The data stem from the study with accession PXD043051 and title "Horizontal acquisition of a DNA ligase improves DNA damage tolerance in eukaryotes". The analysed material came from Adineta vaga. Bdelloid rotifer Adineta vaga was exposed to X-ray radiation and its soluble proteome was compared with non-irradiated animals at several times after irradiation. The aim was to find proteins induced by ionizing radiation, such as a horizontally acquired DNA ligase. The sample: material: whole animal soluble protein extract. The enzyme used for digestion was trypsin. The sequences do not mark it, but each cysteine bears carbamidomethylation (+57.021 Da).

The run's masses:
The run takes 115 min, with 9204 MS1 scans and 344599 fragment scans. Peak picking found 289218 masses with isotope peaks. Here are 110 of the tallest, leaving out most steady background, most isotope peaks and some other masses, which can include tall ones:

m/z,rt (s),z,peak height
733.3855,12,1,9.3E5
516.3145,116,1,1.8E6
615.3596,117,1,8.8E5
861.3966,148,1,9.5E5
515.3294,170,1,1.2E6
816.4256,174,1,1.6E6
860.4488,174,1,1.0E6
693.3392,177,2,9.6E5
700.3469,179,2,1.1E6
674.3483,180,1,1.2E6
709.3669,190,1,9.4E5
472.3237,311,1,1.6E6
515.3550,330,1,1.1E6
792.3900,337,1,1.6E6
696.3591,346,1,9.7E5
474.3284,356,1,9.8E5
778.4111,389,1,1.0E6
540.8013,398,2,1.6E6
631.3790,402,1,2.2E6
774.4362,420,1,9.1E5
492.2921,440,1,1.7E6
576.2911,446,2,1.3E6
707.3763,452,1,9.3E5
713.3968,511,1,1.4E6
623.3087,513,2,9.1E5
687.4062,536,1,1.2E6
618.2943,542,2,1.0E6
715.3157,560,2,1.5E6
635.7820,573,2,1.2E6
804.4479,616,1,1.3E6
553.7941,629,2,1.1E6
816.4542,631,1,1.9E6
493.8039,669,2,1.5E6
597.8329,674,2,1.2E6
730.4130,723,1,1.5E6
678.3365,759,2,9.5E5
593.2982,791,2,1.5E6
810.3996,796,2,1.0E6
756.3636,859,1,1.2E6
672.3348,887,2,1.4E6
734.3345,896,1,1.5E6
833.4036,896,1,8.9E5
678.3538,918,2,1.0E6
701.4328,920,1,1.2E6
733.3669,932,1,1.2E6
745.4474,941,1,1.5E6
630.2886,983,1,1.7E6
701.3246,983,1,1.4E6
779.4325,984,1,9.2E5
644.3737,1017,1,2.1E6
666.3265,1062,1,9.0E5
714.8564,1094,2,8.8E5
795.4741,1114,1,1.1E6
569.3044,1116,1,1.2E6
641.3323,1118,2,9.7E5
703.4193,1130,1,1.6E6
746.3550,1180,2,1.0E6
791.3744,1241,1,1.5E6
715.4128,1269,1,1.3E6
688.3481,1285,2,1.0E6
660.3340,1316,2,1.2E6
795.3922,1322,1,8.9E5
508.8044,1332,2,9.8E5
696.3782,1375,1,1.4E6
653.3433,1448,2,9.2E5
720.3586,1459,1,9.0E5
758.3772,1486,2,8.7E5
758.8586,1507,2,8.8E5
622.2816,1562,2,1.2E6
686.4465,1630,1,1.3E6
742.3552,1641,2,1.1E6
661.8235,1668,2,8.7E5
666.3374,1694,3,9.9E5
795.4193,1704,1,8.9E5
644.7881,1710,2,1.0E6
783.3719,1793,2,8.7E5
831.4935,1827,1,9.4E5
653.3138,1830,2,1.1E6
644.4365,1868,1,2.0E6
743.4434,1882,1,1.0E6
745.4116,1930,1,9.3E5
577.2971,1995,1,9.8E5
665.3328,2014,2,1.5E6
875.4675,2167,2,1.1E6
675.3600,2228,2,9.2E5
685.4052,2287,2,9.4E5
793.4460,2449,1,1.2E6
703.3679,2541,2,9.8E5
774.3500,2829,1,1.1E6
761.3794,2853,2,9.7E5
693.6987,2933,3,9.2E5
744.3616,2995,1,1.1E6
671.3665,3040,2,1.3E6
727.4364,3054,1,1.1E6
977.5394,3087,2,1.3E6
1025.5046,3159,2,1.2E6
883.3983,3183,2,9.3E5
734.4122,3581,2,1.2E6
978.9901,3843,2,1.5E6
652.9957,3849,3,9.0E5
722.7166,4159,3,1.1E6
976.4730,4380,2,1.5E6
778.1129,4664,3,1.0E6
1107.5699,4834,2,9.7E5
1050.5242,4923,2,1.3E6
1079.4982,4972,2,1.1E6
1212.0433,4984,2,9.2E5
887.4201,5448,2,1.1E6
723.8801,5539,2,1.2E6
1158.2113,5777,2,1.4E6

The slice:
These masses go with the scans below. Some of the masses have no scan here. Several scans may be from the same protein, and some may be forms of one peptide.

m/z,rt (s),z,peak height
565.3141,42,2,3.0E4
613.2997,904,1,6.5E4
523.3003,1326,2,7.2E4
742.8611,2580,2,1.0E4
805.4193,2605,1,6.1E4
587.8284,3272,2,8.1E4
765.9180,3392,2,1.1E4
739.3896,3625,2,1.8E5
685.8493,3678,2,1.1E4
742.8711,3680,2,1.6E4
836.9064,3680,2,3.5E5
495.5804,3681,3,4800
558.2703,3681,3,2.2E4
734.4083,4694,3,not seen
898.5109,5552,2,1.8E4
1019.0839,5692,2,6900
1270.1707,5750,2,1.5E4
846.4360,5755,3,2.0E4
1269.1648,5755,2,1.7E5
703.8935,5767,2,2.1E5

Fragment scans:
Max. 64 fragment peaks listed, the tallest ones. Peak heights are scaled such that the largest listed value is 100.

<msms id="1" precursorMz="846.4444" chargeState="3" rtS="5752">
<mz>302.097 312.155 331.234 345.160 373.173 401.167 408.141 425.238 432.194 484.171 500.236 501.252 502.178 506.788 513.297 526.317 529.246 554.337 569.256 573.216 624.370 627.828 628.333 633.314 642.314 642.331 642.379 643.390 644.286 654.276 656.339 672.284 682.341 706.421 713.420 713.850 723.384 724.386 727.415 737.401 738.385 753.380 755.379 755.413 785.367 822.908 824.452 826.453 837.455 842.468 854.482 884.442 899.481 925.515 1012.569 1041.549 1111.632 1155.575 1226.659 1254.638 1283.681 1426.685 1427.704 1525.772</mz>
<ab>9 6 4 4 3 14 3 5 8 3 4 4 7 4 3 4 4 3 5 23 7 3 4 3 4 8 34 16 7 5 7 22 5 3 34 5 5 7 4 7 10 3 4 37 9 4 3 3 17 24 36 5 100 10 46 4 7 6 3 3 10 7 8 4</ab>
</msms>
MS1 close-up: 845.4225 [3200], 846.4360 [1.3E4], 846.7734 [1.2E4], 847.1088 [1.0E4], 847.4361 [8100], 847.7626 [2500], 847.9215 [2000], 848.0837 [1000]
Explained peaks: {"331.234": "y3+", "642.379": "y6+", "713.420": "y7+", "842.468": "y8+", "899.481": "y9+", "1012.569": "y10+", "506.788": "y10++", "345.160": "b3+", "432.194": "b4+", "529.246": "b5+", "642.331": "b6+", "755.413": "b7+", "1525.772": "b15+", "624.370": "y6-H2O+", "824.452": "y8-H2O+", "737.401": "b7-H2O+", "738.385": "b7-NH3+", "501.252": "a5+", "727.415": "a7+", "302.097": "internal ADN(deam)", "312.155": "internal PDV", "425.238": "internal PDVL"}
Proposed sequence: MVNSPILIADN(deam)AGDILGEAPDVLAK, highly likely

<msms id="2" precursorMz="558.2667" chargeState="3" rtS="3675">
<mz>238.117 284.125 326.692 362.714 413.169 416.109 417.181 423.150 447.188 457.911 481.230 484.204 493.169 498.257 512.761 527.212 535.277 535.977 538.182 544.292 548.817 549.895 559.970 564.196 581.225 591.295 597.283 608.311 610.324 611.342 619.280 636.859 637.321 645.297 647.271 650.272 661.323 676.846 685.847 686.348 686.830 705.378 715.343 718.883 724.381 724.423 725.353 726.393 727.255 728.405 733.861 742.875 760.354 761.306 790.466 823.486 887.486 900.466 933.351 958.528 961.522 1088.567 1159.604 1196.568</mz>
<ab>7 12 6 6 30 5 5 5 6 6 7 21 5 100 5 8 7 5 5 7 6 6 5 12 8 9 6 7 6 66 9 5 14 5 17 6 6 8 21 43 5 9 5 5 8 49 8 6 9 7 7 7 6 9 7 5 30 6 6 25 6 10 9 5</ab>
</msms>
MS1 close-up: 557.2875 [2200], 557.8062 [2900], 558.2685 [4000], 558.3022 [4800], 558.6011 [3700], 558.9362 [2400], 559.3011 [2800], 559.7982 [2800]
Explained peaks: {"498.257": "y3+", "611.342": "y4+", "724.423": "y5+", "362.714": "y5++", "887.486": "y6+", "958.528": "y7+", "544.292": "y8++", "637.321": "y10++", "685.847": "y11++", "742.875": "y12++", "481.230": "y3-NH3+", "535.277": "y8-H2O++", "676.846": "y11-H2O++", "733.861": "y12-H2O++", "284.125": "internal PDA", "413.169": "internal PDAE", "484.204": "internal PDAEA", "647.271": "internal PDAEAY"}
Proposed sequence: GMNPDAEAYLIWHR, almost certain

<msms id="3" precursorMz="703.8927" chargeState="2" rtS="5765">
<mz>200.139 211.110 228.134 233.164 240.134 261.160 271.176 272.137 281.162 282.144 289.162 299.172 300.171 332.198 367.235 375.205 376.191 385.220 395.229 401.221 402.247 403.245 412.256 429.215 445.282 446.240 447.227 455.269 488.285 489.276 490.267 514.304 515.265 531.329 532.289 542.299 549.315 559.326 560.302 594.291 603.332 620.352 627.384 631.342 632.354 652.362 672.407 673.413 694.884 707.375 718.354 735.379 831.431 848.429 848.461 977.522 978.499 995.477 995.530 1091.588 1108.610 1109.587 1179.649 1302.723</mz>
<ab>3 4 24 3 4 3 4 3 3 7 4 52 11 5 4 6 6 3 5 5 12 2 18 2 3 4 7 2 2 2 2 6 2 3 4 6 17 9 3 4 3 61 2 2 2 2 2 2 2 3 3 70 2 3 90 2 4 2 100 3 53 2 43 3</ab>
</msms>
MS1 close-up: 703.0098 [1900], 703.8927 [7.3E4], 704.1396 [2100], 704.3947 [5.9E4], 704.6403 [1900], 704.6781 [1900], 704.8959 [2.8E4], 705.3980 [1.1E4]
Explained peaks: {"289.162": "y2+", "402.247": "y3+", "549.315": "y4+", "620.352": "y5+", "735.379": "y6+", "848.461": "y7+", "995.530": "y8+", "1108.610": "y9+", "1179.649": "y10+", "228.134": "b2+", "299.172": "b3+", "412.256": "b4+", "559.326": "b5+", "672.407": "b6+", "272.137": "y2-NH3+", "385.220": "y3-NH3+", "532.289": "y4-NH3+", "718.354": "y6-NH3+", "831.431": "y7-NH3+", "977.522": "y8-H2O+", "978.499": "y8-NH3+", "1091.588": "y9-NH3+", "211.110": "b2-NH3+", "281.162": "b3-H2O+", "282.144": "b3-NH3+", "395.229": "b4-NH3+", "542.299": "b5-NH3+", "200.139": "a2+", "271.176": "a3+", "531.329": "a5+", "694.884": "prec-H2O++", "233.164": "internal LF-CO", "261.160": "internal LF", "332.198": "internal ALF", "375.205": "internal FLN", "445.282": "internal LALF", "446.240": "internal AFLN", "447.227": "internal FLDA"}
Proposed sequence: NLALFLDAFLNR, almost certain

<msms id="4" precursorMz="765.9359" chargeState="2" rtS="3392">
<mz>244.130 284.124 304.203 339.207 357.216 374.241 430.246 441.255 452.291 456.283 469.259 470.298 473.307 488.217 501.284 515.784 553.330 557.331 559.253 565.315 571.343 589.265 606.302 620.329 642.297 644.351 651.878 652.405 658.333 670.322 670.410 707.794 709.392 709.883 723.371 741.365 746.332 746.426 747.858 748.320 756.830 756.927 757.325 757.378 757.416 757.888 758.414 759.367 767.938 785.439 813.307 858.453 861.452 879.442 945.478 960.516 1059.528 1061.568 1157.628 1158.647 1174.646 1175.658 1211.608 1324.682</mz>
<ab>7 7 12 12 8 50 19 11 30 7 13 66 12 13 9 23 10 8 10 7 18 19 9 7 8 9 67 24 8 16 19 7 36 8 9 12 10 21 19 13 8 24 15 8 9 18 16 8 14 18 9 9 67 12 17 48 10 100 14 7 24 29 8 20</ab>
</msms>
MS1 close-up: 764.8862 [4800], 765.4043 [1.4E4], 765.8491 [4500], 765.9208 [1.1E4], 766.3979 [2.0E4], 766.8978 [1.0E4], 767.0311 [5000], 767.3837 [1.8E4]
Explained peaks: {"374.241": "y4+", "473.307": "y5+", "746.426": "y7+", "861.452": "y8+", "960.516": "y9+", "1061.568": "y10+", "1174.646": "y11+", "651.878": "y12++", "709.392": "y13++", "357.216": "b3+", "470.298": "b4+", "571.343": "b5+", "670.410": "b6+", "785.439": "b7+", "945.478": "b8+", "1157.628": "b10+", "456.283": "y5-NH3+", "339.207": "b3-H2O+", "452.291": "b4-H2O+", "553.330": "b5-H2O+", "652.405": "b6-H2O+", "756.927": "prec-H2O++", "757.416": "prec-NH3++", "244.130": "internal DK", "488.217": "internal VDCL", "1175.658": "y11+ iso1"}
Proposed sequence: LDKLTVDCLVAVGK, almost certain

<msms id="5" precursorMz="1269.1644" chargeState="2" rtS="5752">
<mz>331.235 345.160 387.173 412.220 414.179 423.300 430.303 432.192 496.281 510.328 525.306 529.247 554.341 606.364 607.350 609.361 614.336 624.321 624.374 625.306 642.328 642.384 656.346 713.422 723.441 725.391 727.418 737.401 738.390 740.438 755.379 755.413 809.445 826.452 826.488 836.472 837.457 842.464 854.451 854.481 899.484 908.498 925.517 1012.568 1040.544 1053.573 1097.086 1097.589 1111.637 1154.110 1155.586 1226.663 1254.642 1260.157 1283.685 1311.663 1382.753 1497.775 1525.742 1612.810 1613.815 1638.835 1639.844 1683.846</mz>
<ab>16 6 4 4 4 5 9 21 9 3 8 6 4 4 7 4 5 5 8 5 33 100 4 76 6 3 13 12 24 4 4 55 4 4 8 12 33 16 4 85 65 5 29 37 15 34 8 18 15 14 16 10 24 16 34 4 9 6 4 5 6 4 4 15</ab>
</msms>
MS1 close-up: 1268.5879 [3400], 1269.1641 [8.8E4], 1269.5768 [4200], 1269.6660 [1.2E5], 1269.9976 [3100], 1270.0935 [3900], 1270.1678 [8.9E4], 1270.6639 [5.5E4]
Same neutral mass as scan 1, at another charge and at about the same time. Recurring here: scan 1's b6+, b7+, y3+, y6+, y7+, y8+, y9+ and y10+.
Explained peaks: {"331.235": "y3+", "430.303": "y4+", "642.384": "y6+", "713.422": "y7+", "842.464": "y8+", "899.484": "y9+", "1012.568": "y10+", "1053.573": "y21++", "1097.086": "y22++", "1154.110": "y23++", "345.160": "b3+", "432.192": "b4+", "529.247": "b5+", "642.328": "b6+", "755.413": "b7+", "1638.835": "b16+", "624.374": "y6-H2O+", "414.179": "b4-H2O+", "624.321": "b6-H2O+", "625.306": "b6-NH3+", "737.401": "b7-H2O+", "738.390": "b7-NH3+", "614.336": "a6+", "727.418": "a7+", "1260.157": "prec-H2O++", "412.220": "internal NSPI", "496.281": "internal PDVLA", "1097.589": "y22++ iso1", "1639.844": "b16+ iso1"}
Proposed sequence: MVNSPILIADN(deam)AGDILGEAPDVLAK, highly likely

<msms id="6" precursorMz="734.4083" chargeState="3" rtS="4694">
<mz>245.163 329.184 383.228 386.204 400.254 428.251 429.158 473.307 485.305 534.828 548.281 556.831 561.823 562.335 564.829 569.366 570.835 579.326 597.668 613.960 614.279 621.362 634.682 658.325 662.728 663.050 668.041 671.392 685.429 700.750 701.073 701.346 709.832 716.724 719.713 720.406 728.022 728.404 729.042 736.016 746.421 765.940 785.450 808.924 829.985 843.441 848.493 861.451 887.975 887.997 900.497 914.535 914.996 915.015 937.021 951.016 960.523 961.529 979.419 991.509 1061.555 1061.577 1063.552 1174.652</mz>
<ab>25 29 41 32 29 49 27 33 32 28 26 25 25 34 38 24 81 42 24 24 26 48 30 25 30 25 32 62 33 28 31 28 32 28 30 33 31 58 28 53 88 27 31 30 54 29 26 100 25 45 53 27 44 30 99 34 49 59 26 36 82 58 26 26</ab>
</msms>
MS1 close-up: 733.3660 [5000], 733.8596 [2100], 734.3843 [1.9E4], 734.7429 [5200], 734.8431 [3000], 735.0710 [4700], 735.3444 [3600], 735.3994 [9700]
Relative to scan 4, the neutral mass is about 670.35 Da heavier. Shared peaks include that scan's y5+, y7+, y8+, y9+, y10+ and y11+.
Explained peaks: {"473.307": "y5+", "746.421": "y7+", "861.451": "y8+", "960.523": "y9+", "1061.577": "y10+", "1174.652": "y11+", "765.940": "y14++", "829.985": "y15++", "937.021": "y17++", "329.184": "b3+", "428.251": "b4+", "570.835": "b10++", "621.362": "b11++", "728.404": "b13++", "569.366": "y6-NH3+", "843.441": "y8-H2O+", "579.326": "y11-NH3++", "561.823": "b10-H2O++", "400.254": "a4+", "961.529": "y9+ iso1"}
Proposed sequence: TNLVDKLDKLTVDCLVAVGK, almost certain

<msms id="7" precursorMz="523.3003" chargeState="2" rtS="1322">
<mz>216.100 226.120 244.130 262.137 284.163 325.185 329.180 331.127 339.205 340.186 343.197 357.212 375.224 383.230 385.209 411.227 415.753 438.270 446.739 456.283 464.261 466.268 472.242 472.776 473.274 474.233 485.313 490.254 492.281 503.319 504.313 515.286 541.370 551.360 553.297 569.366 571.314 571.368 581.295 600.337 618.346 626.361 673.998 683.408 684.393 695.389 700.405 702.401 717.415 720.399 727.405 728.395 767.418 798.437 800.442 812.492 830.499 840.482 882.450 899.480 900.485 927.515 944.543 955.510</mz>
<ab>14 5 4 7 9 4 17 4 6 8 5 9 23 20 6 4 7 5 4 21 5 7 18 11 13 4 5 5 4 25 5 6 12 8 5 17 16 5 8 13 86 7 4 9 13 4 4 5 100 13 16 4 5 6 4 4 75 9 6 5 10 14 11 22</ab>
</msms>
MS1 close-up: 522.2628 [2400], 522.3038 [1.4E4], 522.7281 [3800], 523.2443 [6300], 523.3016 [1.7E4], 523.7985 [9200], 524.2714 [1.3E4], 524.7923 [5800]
Explained peaks: {"262.137": "y2+", "375.224": "y3+", "503.319": "y4+", "618.346": "y5+", "717.415": "y6+", "830.499": "y7+", "415.753": "y7++", "944.543": "y8+", "472.776": "y8++", "216.100": "b2+", "329.180": "b3+", "899.480": "b8+", "244.130": "y2-H2O+", "357.212": "y3-H2O+", "485.313": "y4-H2O+", "600.337": "y5-H2O+", "812.492": "y7-H2O+", "927.515": "y8-NH3+", "464.261": "y8-NH3++", "411.227": "b4-NH3+", "882.450": "b8-NH3+", "343.197": "internal VDK", "456.283": "internal LVDK", "472.242": "internal DKLD", "473.274": "y8++ iso1"}
Proposed sequence: TNLVDKLDK, almost certain

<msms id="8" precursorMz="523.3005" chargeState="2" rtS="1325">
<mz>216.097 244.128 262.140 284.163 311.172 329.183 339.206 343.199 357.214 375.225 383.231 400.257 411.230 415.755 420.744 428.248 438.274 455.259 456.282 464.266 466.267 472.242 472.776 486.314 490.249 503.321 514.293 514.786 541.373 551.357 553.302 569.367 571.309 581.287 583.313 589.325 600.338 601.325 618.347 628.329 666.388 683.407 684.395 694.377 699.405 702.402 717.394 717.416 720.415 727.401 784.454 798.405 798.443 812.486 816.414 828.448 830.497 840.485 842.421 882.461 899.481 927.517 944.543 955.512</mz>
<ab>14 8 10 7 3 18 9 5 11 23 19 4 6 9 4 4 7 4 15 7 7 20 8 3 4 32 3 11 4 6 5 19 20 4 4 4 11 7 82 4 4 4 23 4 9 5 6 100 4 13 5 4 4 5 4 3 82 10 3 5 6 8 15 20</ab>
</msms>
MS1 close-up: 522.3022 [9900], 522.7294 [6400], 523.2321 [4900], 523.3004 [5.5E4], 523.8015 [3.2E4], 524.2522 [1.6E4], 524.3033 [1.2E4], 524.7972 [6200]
The same precursor as scan 7 and at about the same time. Shared peaks include scan 7's y3+, y4+, y5+, y6+, y7+, y7++, y8+ and y8++.
Explained peaks: {"262.140": "y2+", "375.225": "y3+", "503.321": "y4+", "618.347": "y5+", "717.416": "y6+", "830.497": "y7+", "415.755": "y7++", "944.543": "y8+", "472.776": "y8++", "216.097": "b2+", "329.183": "b3+", "428.248": "b4+", "784.454": "b7+", "899.481": "b8+", "244.128": "y2-H2O+", "357.214": "y3-H2O+", "600.338": "y5-H2O+", "601.325": "y5-NH3+", "699.405": "y6-H2O+", "812.486": "y7-H2O+", "927.517": "y8-NH3+", "464.266": "y8-NH3++", "311.172": "b3-H2O+", "411.230": "b4-NH3+", "882.461": "b8-NH3+", "400.257": "a4+", "514.293": "prec-H2O++", "514.786": "prec-NH3++", "343.199": "internal VDK", "456.282": "internal LVDK", "472.242": "internal DKLD"}
Proposed sequence: TNLVDKLDK, almost certain

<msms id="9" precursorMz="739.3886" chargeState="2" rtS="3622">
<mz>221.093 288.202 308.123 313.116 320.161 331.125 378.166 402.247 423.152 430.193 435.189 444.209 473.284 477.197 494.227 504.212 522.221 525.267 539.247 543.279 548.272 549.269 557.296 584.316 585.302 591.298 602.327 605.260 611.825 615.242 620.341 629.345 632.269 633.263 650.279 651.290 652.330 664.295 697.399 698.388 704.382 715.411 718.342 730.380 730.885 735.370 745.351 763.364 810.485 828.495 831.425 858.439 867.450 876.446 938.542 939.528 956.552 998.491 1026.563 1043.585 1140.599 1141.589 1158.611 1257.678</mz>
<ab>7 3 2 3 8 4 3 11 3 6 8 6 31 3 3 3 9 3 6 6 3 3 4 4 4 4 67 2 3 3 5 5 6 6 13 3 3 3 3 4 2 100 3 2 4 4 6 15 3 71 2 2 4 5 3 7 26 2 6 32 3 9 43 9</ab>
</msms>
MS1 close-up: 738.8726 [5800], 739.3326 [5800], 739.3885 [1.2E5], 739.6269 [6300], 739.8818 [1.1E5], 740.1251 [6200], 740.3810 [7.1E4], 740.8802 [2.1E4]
Explained peaks: none made
Proposed sequence: unknown

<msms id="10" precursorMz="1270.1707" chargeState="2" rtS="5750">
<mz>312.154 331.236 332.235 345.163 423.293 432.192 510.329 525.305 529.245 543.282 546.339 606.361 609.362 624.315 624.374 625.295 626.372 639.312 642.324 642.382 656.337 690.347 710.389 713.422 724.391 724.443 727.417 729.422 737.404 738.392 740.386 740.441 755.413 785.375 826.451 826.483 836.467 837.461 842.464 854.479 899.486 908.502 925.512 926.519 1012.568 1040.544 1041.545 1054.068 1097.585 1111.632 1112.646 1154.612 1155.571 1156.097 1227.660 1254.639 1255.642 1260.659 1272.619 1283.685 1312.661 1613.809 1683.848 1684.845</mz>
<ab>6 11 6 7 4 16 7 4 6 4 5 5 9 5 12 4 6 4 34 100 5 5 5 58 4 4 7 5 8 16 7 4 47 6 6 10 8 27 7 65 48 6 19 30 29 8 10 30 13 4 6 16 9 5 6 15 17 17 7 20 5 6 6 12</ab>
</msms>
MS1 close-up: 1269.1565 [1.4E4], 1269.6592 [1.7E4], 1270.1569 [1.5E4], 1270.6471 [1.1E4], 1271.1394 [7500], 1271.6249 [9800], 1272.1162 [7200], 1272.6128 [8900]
Explained peaks: {"331.236": "y3+", "642.382": "y6+", "713.422": "y7+", "842.464": "y8+", "899.486": "y9+", "1012.568": "y10+", "345.163": "b3+", "432.192": "b4+", "529.245": "b5+", "642.324": "b6+", "755.413": "b7+", "624.374": "y6-H2O+", "624.315": "b6-H2O+", "625.295": "b6-NH3+", "737.404": "b7-H2O+", "738.392": "b7-NH3+", "727.417": "a7+", "1260.659": "prec-NH3++", "312.154": "internal PDV"}
Proposed sequence: MVNSPILIADN(deam)AGDILGEAPDVLAK picked at isotope +2, about even; else MVNSPILIADNAGDILGEAPDVLAK picked at isotope +3, less likely

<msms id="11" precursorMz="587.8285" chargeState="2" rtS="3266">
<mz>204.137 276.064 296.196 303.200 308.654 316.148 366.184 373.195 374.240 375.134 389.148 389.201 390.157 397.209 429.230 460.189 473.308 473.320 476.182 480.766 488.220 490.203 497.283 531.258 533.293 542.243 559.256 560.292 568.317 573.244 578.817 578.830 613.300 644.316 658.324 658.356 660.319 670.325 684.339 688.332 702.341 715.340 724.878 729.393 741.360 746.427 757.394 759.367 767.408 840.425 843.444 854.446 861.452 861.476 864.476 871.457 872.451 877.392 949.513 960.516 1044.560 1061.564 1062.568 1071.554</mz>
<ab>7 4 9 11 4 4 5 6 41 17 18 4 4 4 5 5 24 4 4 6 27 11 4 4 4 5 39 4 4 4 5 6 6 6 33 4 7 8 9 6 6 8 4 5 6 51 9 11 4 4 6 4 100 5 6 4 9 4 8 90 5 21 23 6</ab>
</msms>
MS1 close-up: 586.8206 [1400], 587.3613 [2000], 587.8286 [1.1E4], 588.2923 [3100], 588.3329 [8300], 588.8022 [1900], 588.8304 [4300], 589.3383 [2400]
Against scan 4, this peptide measures about 356.21 Da lighter. The peaks in common include that scan's y4+, y5+, y7+, y8+, y9+ and y10+. Moved by the same mass: that scan's b7+ to 429.230 (b4+ here).
Explained peaks: {"204.137": "y2+", "303.200": "y3+", "374.240": "y4+", "473.308": "y5+", "746.427": "y7+", "861.452": "y8+", "960.516": "y9+", "480.766": "y9++", "1061.564": "y10+", "429.230": "b4+", "702.341": "b6+", "872.451": "b8+", "729.393": "y7-NH3+", "843.444": "y8-H2O+", "1044.560": "y10-NH3+", "296.196": "b3-H2O+", "684.339": "b6-H2O+", "854.446": "b8-H2O+", "578.830": "prec-H2O++", "276.064": "internal DC", "316.148": "internal TVD", "375.134": "internal VDC", "389.148": "internal DCL", "476.182": "internal TVDC", "488.220": "internal VDCL", "1062.568": "y10+ iso1"}
Proposed sequence: LTVDCLVAVGK, almost certain

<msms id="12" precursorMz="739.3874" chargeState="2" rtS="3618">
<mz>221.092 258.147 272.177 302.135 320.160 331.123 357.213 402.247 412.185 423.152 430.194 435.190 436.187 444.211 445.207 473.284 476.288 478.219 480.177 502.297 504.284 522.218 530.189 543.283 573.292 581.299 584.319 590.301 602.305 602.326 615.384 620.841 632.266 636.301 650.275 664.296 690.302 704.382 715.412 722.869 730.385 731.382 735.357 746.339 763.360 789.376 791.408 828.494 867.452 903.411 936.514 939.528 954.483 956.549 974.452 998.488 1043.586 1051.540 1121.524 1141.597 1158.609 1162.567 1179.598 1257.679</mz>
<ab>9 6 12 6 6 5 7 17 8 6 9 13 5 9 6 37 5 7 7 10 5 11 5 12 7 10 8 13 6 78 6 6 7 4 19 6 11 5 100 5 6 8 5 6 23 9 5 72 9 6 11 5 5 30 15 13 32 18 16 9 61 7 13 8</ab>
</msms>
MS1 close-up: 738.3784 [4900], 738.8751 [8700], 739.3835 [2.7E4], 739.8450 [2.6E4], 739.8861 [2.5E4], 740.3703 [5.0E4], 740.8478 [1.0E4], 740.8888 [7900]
Explained peaks: none made
Proposed sequence: no confident match

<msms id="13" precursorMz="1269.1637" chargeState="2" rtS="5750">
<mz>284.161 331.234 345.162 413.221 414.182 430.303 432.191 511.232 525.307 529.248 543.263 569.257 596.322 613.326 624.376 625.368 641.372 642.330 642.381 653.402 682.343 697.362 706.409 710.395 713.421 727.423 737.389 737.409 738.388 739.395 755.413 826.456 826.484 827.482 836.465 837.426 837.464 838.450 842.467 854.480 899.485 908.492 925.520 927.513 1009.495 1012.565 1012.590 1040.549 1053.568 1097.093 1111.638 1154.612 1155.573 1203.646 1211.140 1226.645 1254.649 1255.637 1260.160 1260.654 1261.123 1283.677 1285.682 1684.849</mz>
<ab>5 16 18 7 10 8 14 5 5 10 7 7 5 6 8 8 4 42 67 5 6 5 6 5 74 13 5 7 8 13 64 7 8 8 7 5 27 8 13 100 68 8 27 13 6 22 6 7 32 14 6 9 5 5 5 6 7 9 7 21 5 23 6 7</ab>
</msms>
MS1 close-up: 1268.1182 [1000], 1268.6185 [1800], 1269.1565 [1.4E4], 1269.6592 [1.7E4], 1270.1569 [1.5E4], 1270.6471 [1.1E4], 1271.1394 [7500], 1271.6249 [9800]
The same precursor as scan 5 and at about the same time. Recurring here: scan 5's y4+, y6+, y7+, y8+, y9+, y10+, y21++ and y22++.
Explained peaks: {"331.234": "y3+", "430.303": "y4+", "642.381": "y6+", "713.421": "y7+", "842.467": "y8+", "899.485": "y9+", "1012.565": "y10+", "1053.568": "y21++", "1097.093": "y22++", "1203.646": "y24++", "345.162": "b3+", "432.191": "b4+", "529.248": "b5+", "642.330": "b6+", "755.413": "b7+", "624.376": "y6-H2O+", "414.182": "b4-H2O+", "511.232": "b5-H2O+", "737.409": "b7-H2O+", "738.388": "b7-NH3+", "727.423": "a7+", "1260.160": "prec-H2O++", "1260.654": "prec-NH3++"}
Proposed sequence: MVNSPILIADN(deam)AGDILGEAPDVLAK, highly likely

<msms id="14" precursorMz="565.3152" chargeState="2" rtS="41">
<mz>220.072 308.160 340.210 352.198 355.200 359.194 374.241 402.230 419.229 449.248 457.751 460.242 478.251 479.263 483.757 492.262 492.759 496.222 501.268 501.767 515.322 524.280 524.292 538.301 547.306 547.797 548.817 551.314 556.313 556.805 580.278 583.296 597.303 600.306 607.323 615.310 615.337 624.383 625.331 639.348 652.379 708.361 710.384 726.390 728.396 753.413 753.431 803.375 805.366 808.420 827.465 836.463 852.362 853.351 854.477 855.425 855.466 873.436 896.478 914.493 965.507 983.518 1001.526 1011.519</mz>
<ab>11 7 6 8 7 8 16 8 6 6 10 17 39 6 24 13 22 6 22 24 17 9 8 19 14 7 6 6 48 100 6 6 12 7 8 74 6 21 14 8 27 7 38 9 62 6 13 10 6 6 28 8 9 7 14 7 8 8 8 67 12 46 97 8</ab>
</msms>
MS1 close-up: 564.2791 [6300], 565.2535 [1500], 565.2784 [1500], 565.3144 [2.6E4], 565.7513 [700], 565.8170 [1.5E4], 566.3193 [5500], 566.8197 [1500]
Explained peaks: {"478.251": "y4+", "615.310": "y5+", "308.160": "y5++", "728.396": "y6+", "827.465": "y7+", "914.493": "y8+", "457.751": "y8++", "1001.526": "y9+", "501.268": "y9++", "402.230": "b4+", "515.322": "b5+", "652.379": "b6+", "753.431": "b7+", "854.477": "b8+", "983.518": "b9+", "492.262": "b9++", "359.194": "y3-H2O+", "460.242": "y4-H2O+", "597.303": "y5-H2O+", "710.384": "y6-H2O+", "896.478": "y8-H2O+", "492.759": "y9-NH3++", "836.463": "b8-H2O+", "419.229": "b8-NH3++", "965.507": "b9-H2O+", "374.241": "a4+", "624.383": "a6+", "556.313": "prec-H2O++", "556.805": "prec-NH3++", "352.198": "internal LHT", "501.767": "y9++ iso1"}
Proposed sequence: KSSVLHTTEK, almost certain

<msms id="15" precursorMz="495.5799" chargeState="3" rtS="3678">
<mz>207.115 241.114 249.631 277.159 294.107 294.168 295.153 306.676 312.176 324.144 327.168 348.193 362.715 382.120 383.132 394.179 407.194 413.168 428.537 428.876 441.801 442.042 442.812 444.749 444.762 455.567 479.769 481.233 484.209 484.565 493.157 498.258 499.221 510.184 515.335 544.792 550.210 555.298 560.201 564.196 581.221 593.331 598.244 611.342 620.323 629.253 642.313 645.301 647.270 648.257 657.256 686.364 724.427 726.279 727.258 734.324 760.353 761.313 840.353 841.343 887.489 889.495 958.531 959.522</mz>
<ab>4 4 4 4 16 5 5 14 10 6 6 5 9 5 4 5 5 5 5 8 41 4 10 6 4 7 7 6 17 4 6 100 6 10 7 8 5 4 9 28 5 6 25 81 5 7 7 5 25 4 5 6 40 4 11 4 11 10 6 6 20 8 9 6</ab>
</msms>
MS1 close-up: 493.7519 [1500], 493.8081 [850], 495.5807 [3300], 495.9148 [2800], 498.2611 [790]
Against scan 2, this peptide measures about 188.06 Da lighter. The two peak together, so the shorter may have broken off the longer in the ion source. The peaks in common include scan 2's y3+, y4+, y5+, y5++, y6+ and y7+.
Explained peaks: {"312.176": "y2+", "498.258": "y3+", "249.631": "y3++", "611.342": "y4+", "724.427": "y5+", "362.715": "y5++", "887.489": "y6+", "958.531": "y7+", "479.769": "y7++", "598.244": "b6+", "761.313": "b7+", "294.168": "y2-H2O+", "295.153": "y2-NH3+", "481.233": "y3-NH3+", "241.114": "y3-NH3++", "593.331": "y4-H2O+", "510.184": "b5-NH3+", "581.221": "b6-NH3+", "324.144": "internal WH", "348.193": "internal AYL", "413.168": "internal PDAE", "647.270": "internal PDAEAY"}
Proposed sequence: NPDAEAYLIWHR, almost certain

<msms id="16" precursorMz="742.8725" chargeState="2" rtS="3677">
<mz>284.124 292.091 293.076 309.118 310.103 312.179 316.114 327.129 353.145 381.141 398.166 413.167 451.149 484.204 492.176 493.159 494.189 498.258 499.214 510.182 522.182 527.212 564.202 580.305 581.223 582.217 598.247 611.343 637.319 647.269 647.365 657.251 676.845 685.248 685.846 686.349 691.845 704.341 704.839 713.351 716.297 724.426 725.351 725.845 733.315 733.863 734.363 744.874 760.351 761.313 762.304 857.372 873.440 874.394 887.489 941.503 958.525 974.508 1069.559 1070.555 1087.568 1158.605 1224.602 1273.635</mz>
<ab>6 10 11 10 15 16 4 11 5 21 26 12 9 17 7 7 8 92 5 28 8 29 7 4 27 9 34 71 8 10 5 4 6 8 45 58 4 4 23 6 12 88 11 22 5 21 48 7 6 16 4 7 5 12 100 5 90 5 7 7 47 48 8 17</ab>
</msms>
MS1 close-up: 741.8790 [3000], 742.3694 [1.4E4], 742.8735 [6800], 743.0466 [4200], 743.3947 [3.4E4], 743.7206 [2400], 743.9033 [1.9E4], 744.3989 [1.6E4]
The same neutral mass as scan 15, at another charge and at about the same time. The peaks in common include scan 15's b6+, b7+, y2+, y3+, y4+, y5+, y6+ and y7+.
Explained peaks: {"312.179": "y2+", "498.258": "y3+", "611.343": "y4+", "724.426": "y5+", "887.489": "y6+", "958.525": "y7+", "1087.568": "y8+", "1158.605": "y9+", "1273.635": "y10+", "637.319": "y10++", "685.846": "y11++", "327.129": "b3+", "398.166": "b4+", "527.212": "b5+", "598.247": "b6+", "761.313": "b7+", "874.394": "b8+", "941.503": "y7-NH3+", "1069.559": "y8-H2O+", "676.845": "y11-H2O++", "309.118": "b3-H2O+", "310.103": "b3-NH3+", "381.141": "b4-NH3+", "510.182": "b5-NH3+", "581.223": "b6-NH3+", "857.372": "b8-NH3+", "499.214": "a5+", "733.315": "a7+", "733.863": "prec-H2O++", "284.124": "internal PDA", "316.114": "internal DAE", "413.167": "internal PDAE", "484.204": "internal PDAEA", "647.269": "internal PDAEAY", "686.349": "y11++ iso1", "1070.555": "y8-H2O+ iso1"}
Proposed sequence: NPDAEAYLIWHR, almost certain

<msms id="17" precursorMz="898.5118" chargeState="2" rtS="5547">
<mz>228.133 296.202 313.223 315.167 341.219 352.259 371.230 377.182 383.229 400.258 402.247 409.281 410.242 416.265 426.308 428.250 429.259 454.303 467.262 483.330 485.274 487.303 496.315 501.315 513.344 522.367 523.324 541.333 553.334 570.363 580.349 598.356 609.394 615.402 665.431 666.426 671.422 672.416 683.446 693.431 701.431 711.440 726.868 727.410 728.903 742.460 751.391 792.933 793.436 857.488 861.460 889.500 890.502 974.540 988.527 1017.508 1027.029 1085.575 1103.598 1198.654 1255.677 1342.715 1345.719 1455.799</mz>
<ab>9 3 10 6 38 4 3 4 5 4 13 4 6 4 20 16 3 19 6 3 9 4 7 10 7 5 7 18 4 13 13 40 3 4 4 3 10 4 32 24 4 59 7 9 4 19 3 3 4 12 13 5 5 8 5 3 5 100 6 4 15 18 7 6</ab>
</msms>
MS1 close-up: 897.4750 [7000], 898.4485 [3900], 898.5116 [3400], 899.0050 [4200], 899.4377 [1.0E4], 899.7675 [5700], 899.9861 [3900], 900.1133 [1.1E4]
Explained peaks: {"402.247": "y4+", "501.315": "y5+", "671.422": "y7+", "742.460": "y8+", "857.488": "y9+", "988.527": "y10+", "1085.575": "y11+", "1198.654": "y12+", "1255.677": "y13+", "1342.715": "y14+", "1455.799": "y15+", "228.133": "b3+", "341.219": "b4+", "454.303": "b5+", "541.333": "b6+", "598.356": "b7+", "711.440": "b8+", "523.324": "b6-H2O+", "580.349": "b7-H2O+", "693.431": "b8-H2O+", "313.223": "a4+", "426.308": "a5+", "570.363": "a7+", "683.446": "a8+", "889.500": "prec-H2O++", "371.230": "internal GLIS"}
Proposed sequence: GIGLISGLPMDAGLVGLGR, almost certain

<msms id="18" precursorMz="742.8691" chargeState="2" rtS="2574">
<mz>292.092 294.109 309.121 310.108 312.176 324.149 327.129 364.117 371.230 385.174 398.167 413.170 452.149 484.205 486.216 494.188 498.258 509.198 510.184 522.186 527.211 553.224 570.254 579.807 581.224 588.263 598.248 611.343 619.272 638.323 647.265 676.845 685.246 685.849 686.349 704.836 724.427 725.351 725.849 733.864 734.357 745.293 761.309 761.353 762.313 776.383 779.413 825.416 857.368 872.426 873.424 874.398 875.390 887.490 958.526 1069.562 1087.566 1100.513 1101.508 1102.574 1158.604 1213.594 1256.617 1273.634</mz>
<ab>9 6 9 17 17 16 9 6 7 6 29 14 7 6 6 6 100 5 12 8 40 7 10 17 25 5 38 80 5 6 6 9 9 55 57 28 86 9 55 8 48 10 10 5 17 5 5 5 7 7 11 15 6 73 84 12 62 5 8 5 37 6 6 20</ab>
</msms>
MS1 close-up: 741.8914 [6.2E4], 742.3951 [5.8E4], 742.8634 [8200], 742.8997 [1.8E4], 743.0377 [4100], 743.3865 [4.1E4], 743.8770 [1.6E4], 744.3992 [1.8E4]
The same neutral mass as scan 15, in a different charge state, but 18 min earlier. Recurring here: that scan's b6+, b7+, y2+, y3+, y4+, y5+, y6+ and y7+.
Explained peaks: {"312.176": "y2+", "498.258": "y3+", "611.343": "y4+", "724.427": "y5+", "887.490": "y6+", "958.526": "y7+", "1087.566": "y8+", "1158.604": "y9+", "579.807": "y9++", "1273.634": "y10+", "685.849": "y11++", "327.129": "b3+", "398.167": "b4+", "527.211": "b5+", "598.248": "b6+", "761.309": "b7+", "874.398": "b8+", "1069.562": "y8-H2O+", "1256.617": "y10-NH3+", "676.845": "y11-H2O++", "309.121": "b3-H2O+", "509.198": "b5-H2O+", "510.184": "b5-NH3+", "581.224": "b6-NH3+", "857.368": "b8-NH3+", "570.254": "a6+", "733.864": "prec-H2O++", "734.357": "prec-NH3++", "413.170": "internal PDAE", "484.205": "internal PDAEA", "647.265": "internal PDAEAY", "686.349": "y11++ iso1"}
Proposed sequence: NPDAEAYLIWHR, almost certain

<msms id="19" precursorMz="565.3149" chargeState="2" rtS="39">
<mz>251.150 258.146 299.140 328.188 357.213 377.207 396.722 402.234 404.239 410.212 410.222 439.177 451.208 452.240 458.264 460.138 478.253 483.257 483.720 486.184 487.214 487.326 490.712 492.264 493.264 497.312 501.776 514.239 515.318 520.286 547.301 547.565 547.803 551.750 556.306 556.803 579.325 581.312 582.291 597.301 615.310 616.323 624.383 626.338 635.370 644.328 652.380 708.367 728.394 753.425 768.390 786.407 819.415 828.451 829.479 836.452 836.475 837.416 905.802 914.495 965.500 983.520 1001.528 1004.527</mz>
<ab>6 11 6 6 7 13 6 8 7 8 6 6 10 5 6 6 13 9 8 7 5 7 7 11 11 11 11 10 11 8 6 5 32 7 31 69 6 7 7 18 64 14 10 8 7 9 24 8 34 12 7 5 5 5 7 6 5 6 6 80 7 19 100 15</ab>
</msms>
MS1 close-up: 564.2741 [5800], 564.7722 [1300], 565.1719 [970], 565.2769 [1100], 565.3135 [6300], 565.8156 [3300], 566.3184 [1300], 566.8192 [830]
Same precursor as scan 14 and at about the same time. The peaks in common include scan 14's b7+, b9+, b9++, y4+, y5+, y6+, y8+ and y9+.
Explained peaks: {"377.207": "y3+", "478.253": "y4+", "615.310": "y5+", "728.394": "y6+", "914.495": "y8+", "1001.528": "y9+", "402.234": "b4+", "515.318": "b5+", "652.380": "b6+", "753.425": "b7+", "983.520": "b9+", "492.264": "b9++", "258.146": "y2-H2O+", "597.301": "y5-H2O+", "497.312": "b5-H2O+", "836.452": "b8-H2O+", "965.500": "b9-H2O+", "483.257": "b9-H2O++", "487.326": "a5+", "624.383": "a6+", "556.306": "prec-H2O++", "556.803": "prec-NH3++", "251.150": "internal LH"}
Proposed sequence: KSSVLHTTEK, almost certain

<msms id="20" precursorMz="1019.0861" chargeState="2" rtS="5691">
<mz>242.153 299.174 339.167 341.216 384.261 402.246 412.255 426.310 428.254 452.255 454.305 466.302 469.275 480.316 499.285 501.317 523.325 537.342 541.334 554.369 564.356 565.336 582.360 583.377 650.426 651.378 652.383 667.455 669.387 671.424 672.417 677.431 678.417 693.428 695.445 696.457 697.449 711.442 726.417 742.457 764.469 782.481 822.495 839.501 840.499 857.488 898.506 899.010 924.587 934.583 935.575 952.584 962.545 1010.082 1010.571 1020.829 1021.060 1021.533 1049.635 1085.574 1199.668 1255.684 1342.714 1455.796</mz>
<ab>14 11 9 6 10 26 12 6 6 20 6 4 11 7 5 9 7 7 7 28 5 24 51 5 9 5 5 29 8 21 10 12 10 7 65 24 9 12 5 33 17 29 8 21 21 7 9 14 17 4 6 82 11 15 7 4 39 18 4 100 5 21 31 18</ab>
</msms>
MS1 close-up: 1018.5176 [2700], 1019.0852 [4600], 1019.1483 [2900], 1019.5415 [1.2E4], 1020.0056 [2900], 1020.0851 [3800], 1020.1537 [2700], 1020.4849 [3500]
Against scan 17, the neutral mass is about 241.15 Da heavier. Shared peaks include that scan's y5+, y7+, y8+, y9+, y11+, y13+, y14+ and y15+. Moved by the same mass: that scan's b3+ to 469.275 (b5+ here), b4+ to 582.360 (b6+ here), b5+ to 695.445 (b7+ here), b6+ to 782.481 (b8+ here), b7+ to 839.501 (b9+ here).
Explained peaks: {"402.246": "y4+", "501.317": "y5+", "671.424": "y7+", "742.457": "y8+", "857.488": "y9+", "1085.574": "y11+", "1255.684": "y13+", "1342.714": "y14+", "1455.796": "y15+", "898.506": "y19++", "962.545": "y20++", "242.153": "b2+", "299.174": "b3+", "412.255": "b4+", "469.275": "b5+", "582.360": "b6+", "695.445": "b7+", "782.481": "b8+", "839.501": "b9+", "952.584": "b10+", "1049.635": "b11+", "452.255": "b5-NH3+", "564.356": "b6-H2O+", "565.336": "b6-NH3+", "677.431": "b7-H2O+", "678.417": "b7-NH3+", "764.469": "b8-H2O+", "934.583": "b10-H2O+", "384.261": "a4+", "554.369": "a6+", "667.455": "a7+", "924.587": "a10+", "1010.082": "prec-H2O++", "1010.571": "prec-NH3++", "341.216": "internal GIGL", "840.499": "b9+ iso1", "899.010": "y19++ iso1"}
Proposed sequence: LQGIGLISGLPMDAGLVGLGR, almost certain

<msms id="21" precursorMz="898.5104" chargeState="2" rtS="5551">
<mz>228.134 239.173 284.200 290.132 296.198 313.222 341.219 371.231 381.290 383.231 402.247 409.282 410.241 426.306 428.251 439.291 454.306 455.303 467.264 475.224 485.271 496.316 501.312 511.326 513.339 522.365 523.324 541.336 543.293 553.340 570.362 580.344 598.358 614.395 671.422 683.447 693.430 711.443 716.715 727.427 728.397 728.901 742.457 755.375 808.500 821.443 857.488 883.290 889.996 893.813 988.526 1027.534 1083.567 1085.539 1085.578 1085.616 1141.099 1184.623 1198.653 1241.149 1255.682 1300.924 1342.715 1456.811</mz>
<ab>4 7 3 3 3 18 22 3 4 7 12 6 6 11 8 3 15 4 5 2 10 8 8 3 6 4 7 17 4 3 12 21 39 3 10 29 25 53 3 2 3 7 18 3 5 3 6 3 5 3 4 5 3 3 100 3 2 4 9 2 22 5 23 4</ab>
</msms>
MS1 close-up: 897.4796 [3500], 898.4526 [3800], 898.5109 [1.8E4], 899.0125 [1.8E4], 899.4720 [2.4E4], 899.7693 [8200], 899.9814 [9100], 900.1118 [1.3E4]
The same precursor as scan 17 and at about the same time. Shared peaks include that scan's y7+, y8+, y9+, y10+, y11+, y12+, y13+ and y14+.
Explained peaks: {"402.247": "y4+", "501.312": "y5+", "614.395": "y6+", "671.422": "y7+", "742.457": "y8+", "857.488": "y9+", "988.526": "y10+", "1085.578": "y11+", "543.293": "y11++", "1198.653": "y12+", "1255.682": "y13+", "1342.715": "y14+", "728.397": "y15++", "228.134": "b3+", "341.219": "b4+", "454.306": "b5+", "541.336": "b6+", "598.358": "b7+", "711.443": "b8+", "808.500": "b9+", "523.324": "b6-H2O+", "580.344": "b7-H2O+", "693.430": "b8-H2O+", "313.222": "a4+", "426.306": "a5+", "513.339": "a6+", "570.362": "a7+", "683.447": "a8+", "889.996": "prec-NH3++", "371.231": "internal GLIS"}
Proposed sequence: GIGLISGLPMDAGLVGLGR, almost certain

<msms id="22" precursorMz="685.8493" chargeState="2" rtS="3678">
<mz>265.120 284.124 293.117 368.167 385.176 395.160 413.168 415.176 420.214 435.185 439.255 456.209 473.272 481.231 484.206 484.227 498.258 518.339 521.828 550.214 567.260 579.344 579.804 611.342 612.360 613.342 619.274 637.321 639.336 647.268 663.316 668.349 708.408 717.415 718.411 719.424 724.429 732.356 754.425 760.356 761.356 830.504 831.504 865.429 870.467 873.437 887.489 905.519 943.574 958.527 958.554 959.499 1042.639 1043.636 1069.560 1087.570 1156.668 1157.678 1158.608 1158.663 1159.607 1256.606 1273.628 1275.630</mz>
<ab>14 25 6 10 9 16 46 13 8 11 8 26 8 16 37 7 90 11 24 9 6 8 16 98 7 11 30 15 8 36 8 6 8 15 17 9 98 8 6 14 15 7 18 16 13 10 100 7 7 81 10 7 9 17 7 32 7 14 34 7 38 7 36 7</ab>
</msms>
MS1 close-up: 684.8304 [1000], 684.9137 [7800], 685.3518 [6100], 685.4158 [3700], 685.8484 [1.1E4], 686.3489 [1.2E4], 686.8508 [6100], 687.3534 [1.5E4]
Against scan 15, the neutral mass is about 114.03 Da lighter. Shared peaks include that scan's y3+, y4+, y5+, y6+ and y7+. Moved by the same mass: scan 15's b6+ to 484.206 (b5+ here), b7+ to 647.268 (b6+ here).
Explained peaks: {"498.258": "y3+", "611.342": "y4+", "724.429": "y5+", "887.489": "y6+", "958.527": "y7+", "1087.570": "y8+", "1158.608": "y9+", "579.804": "y9++", "1273.628": "y10+", "637.321": "y10++", "284.124": "b3+", "413.168": "b4+", "484.206": "b5+", "647.268": "b6+", "760.356": "b7+", "873.437": "b8+", "481.231": "y3-NH3+", "870.467": "y6-NH3+", "1069.560": "y8-H2O+", "1256.606": "y10-NH3+", "395.160": "b4-H2O+", "385.176": "a4+", "456.209": "a5+", "619.274": "a6+", "732.356": "a7+", "435.185": "internal AEAY", "1159.607": "y9+ iso1"}
Proposed sequence: PDAEAYLIWHR, almost certain

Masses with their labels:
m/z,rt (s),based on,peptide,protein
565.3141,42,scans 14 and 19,KSSVLHTTEK,Uncharacterized protein (A0A813MEB9)
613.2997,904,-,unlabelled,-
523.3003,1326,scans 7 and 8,TNLVDKLDK,Uncharacterized protein (A0A813MEB9)
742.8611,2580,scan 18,NPDAEAYLIWHR,Uncharacterized protein (A0A813MEB9)
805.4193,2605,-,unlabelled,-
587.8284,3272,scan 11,LTVDCLVAVGK,Uncharacterized protein (A0A813MEB9)
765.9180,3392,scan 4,LDKLTVDCLVAVGK,Uncharacterized protein (A0A813MEB9)
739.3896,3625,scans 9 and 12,unlabelled,-
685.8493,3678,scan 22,PDAEAYLIWHR,Uncharacterized protein (A0A813MEB9)
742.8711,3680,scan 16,NPDAEAYLIWHR,Uncharacterized protein (A0A813MEB9)
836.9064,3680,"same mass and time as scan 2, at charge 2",GMNPDAEAYLIWHR,Uncharacterized protein (A0A813MEB9)
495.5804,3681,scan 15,NPDAEAYLIWHR,Uncharacterized protein (A0A813MEB9)
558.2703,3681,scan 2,GMNPDAEAYLIWHR,Uncharacterized protein (A0A813MEB9)
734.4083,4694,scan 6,TNLVDKLDKLTVDCLVAVGK,Uncharacterized protein (A0A813MEB9)
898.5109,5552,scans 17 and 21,GIGLISGLPMDAGLVGLGR,Uncharacterized protein (A0A813MEB9)
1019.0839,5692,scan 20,LQGIGLISGLPMDAGLVGLGR,Uncharacterized protein (A0A813MEB9)
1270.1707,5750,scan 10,MVNSPILIADN(deam)AGDILGEAPDVLAK picked at isotope +2 (uncertain),Uncharacterized protein (A0A813MEB9)
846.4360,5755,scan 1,MVNSPILIADN(deam)AGDILGEAPDVLAK,Uncharacterized protein (A0A813MEB9)
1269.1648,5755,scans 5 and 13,MVNSPILIADN(deam)AGDILGEAPDVLAK,Uncharacterized protein (A0A813MEB9)
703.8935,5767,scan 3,NLALFLDAFLNR,Uncharacterized protein (A0A813MEB9)

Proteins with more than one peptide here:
- Scans 1, 2, 3, 4, 5, 6, 7, 8, 10, 11, 13, 14, 15, 16, 17, 18, 19, 20, 21 and 22: 12 peptides of Uncharacterized protein (EDS130_LOCUS188, A0A813MEB9, Adineta ricciae). These scans cover residues 178-191, 225-266, 280-304 and 310-330 of its 368 residues.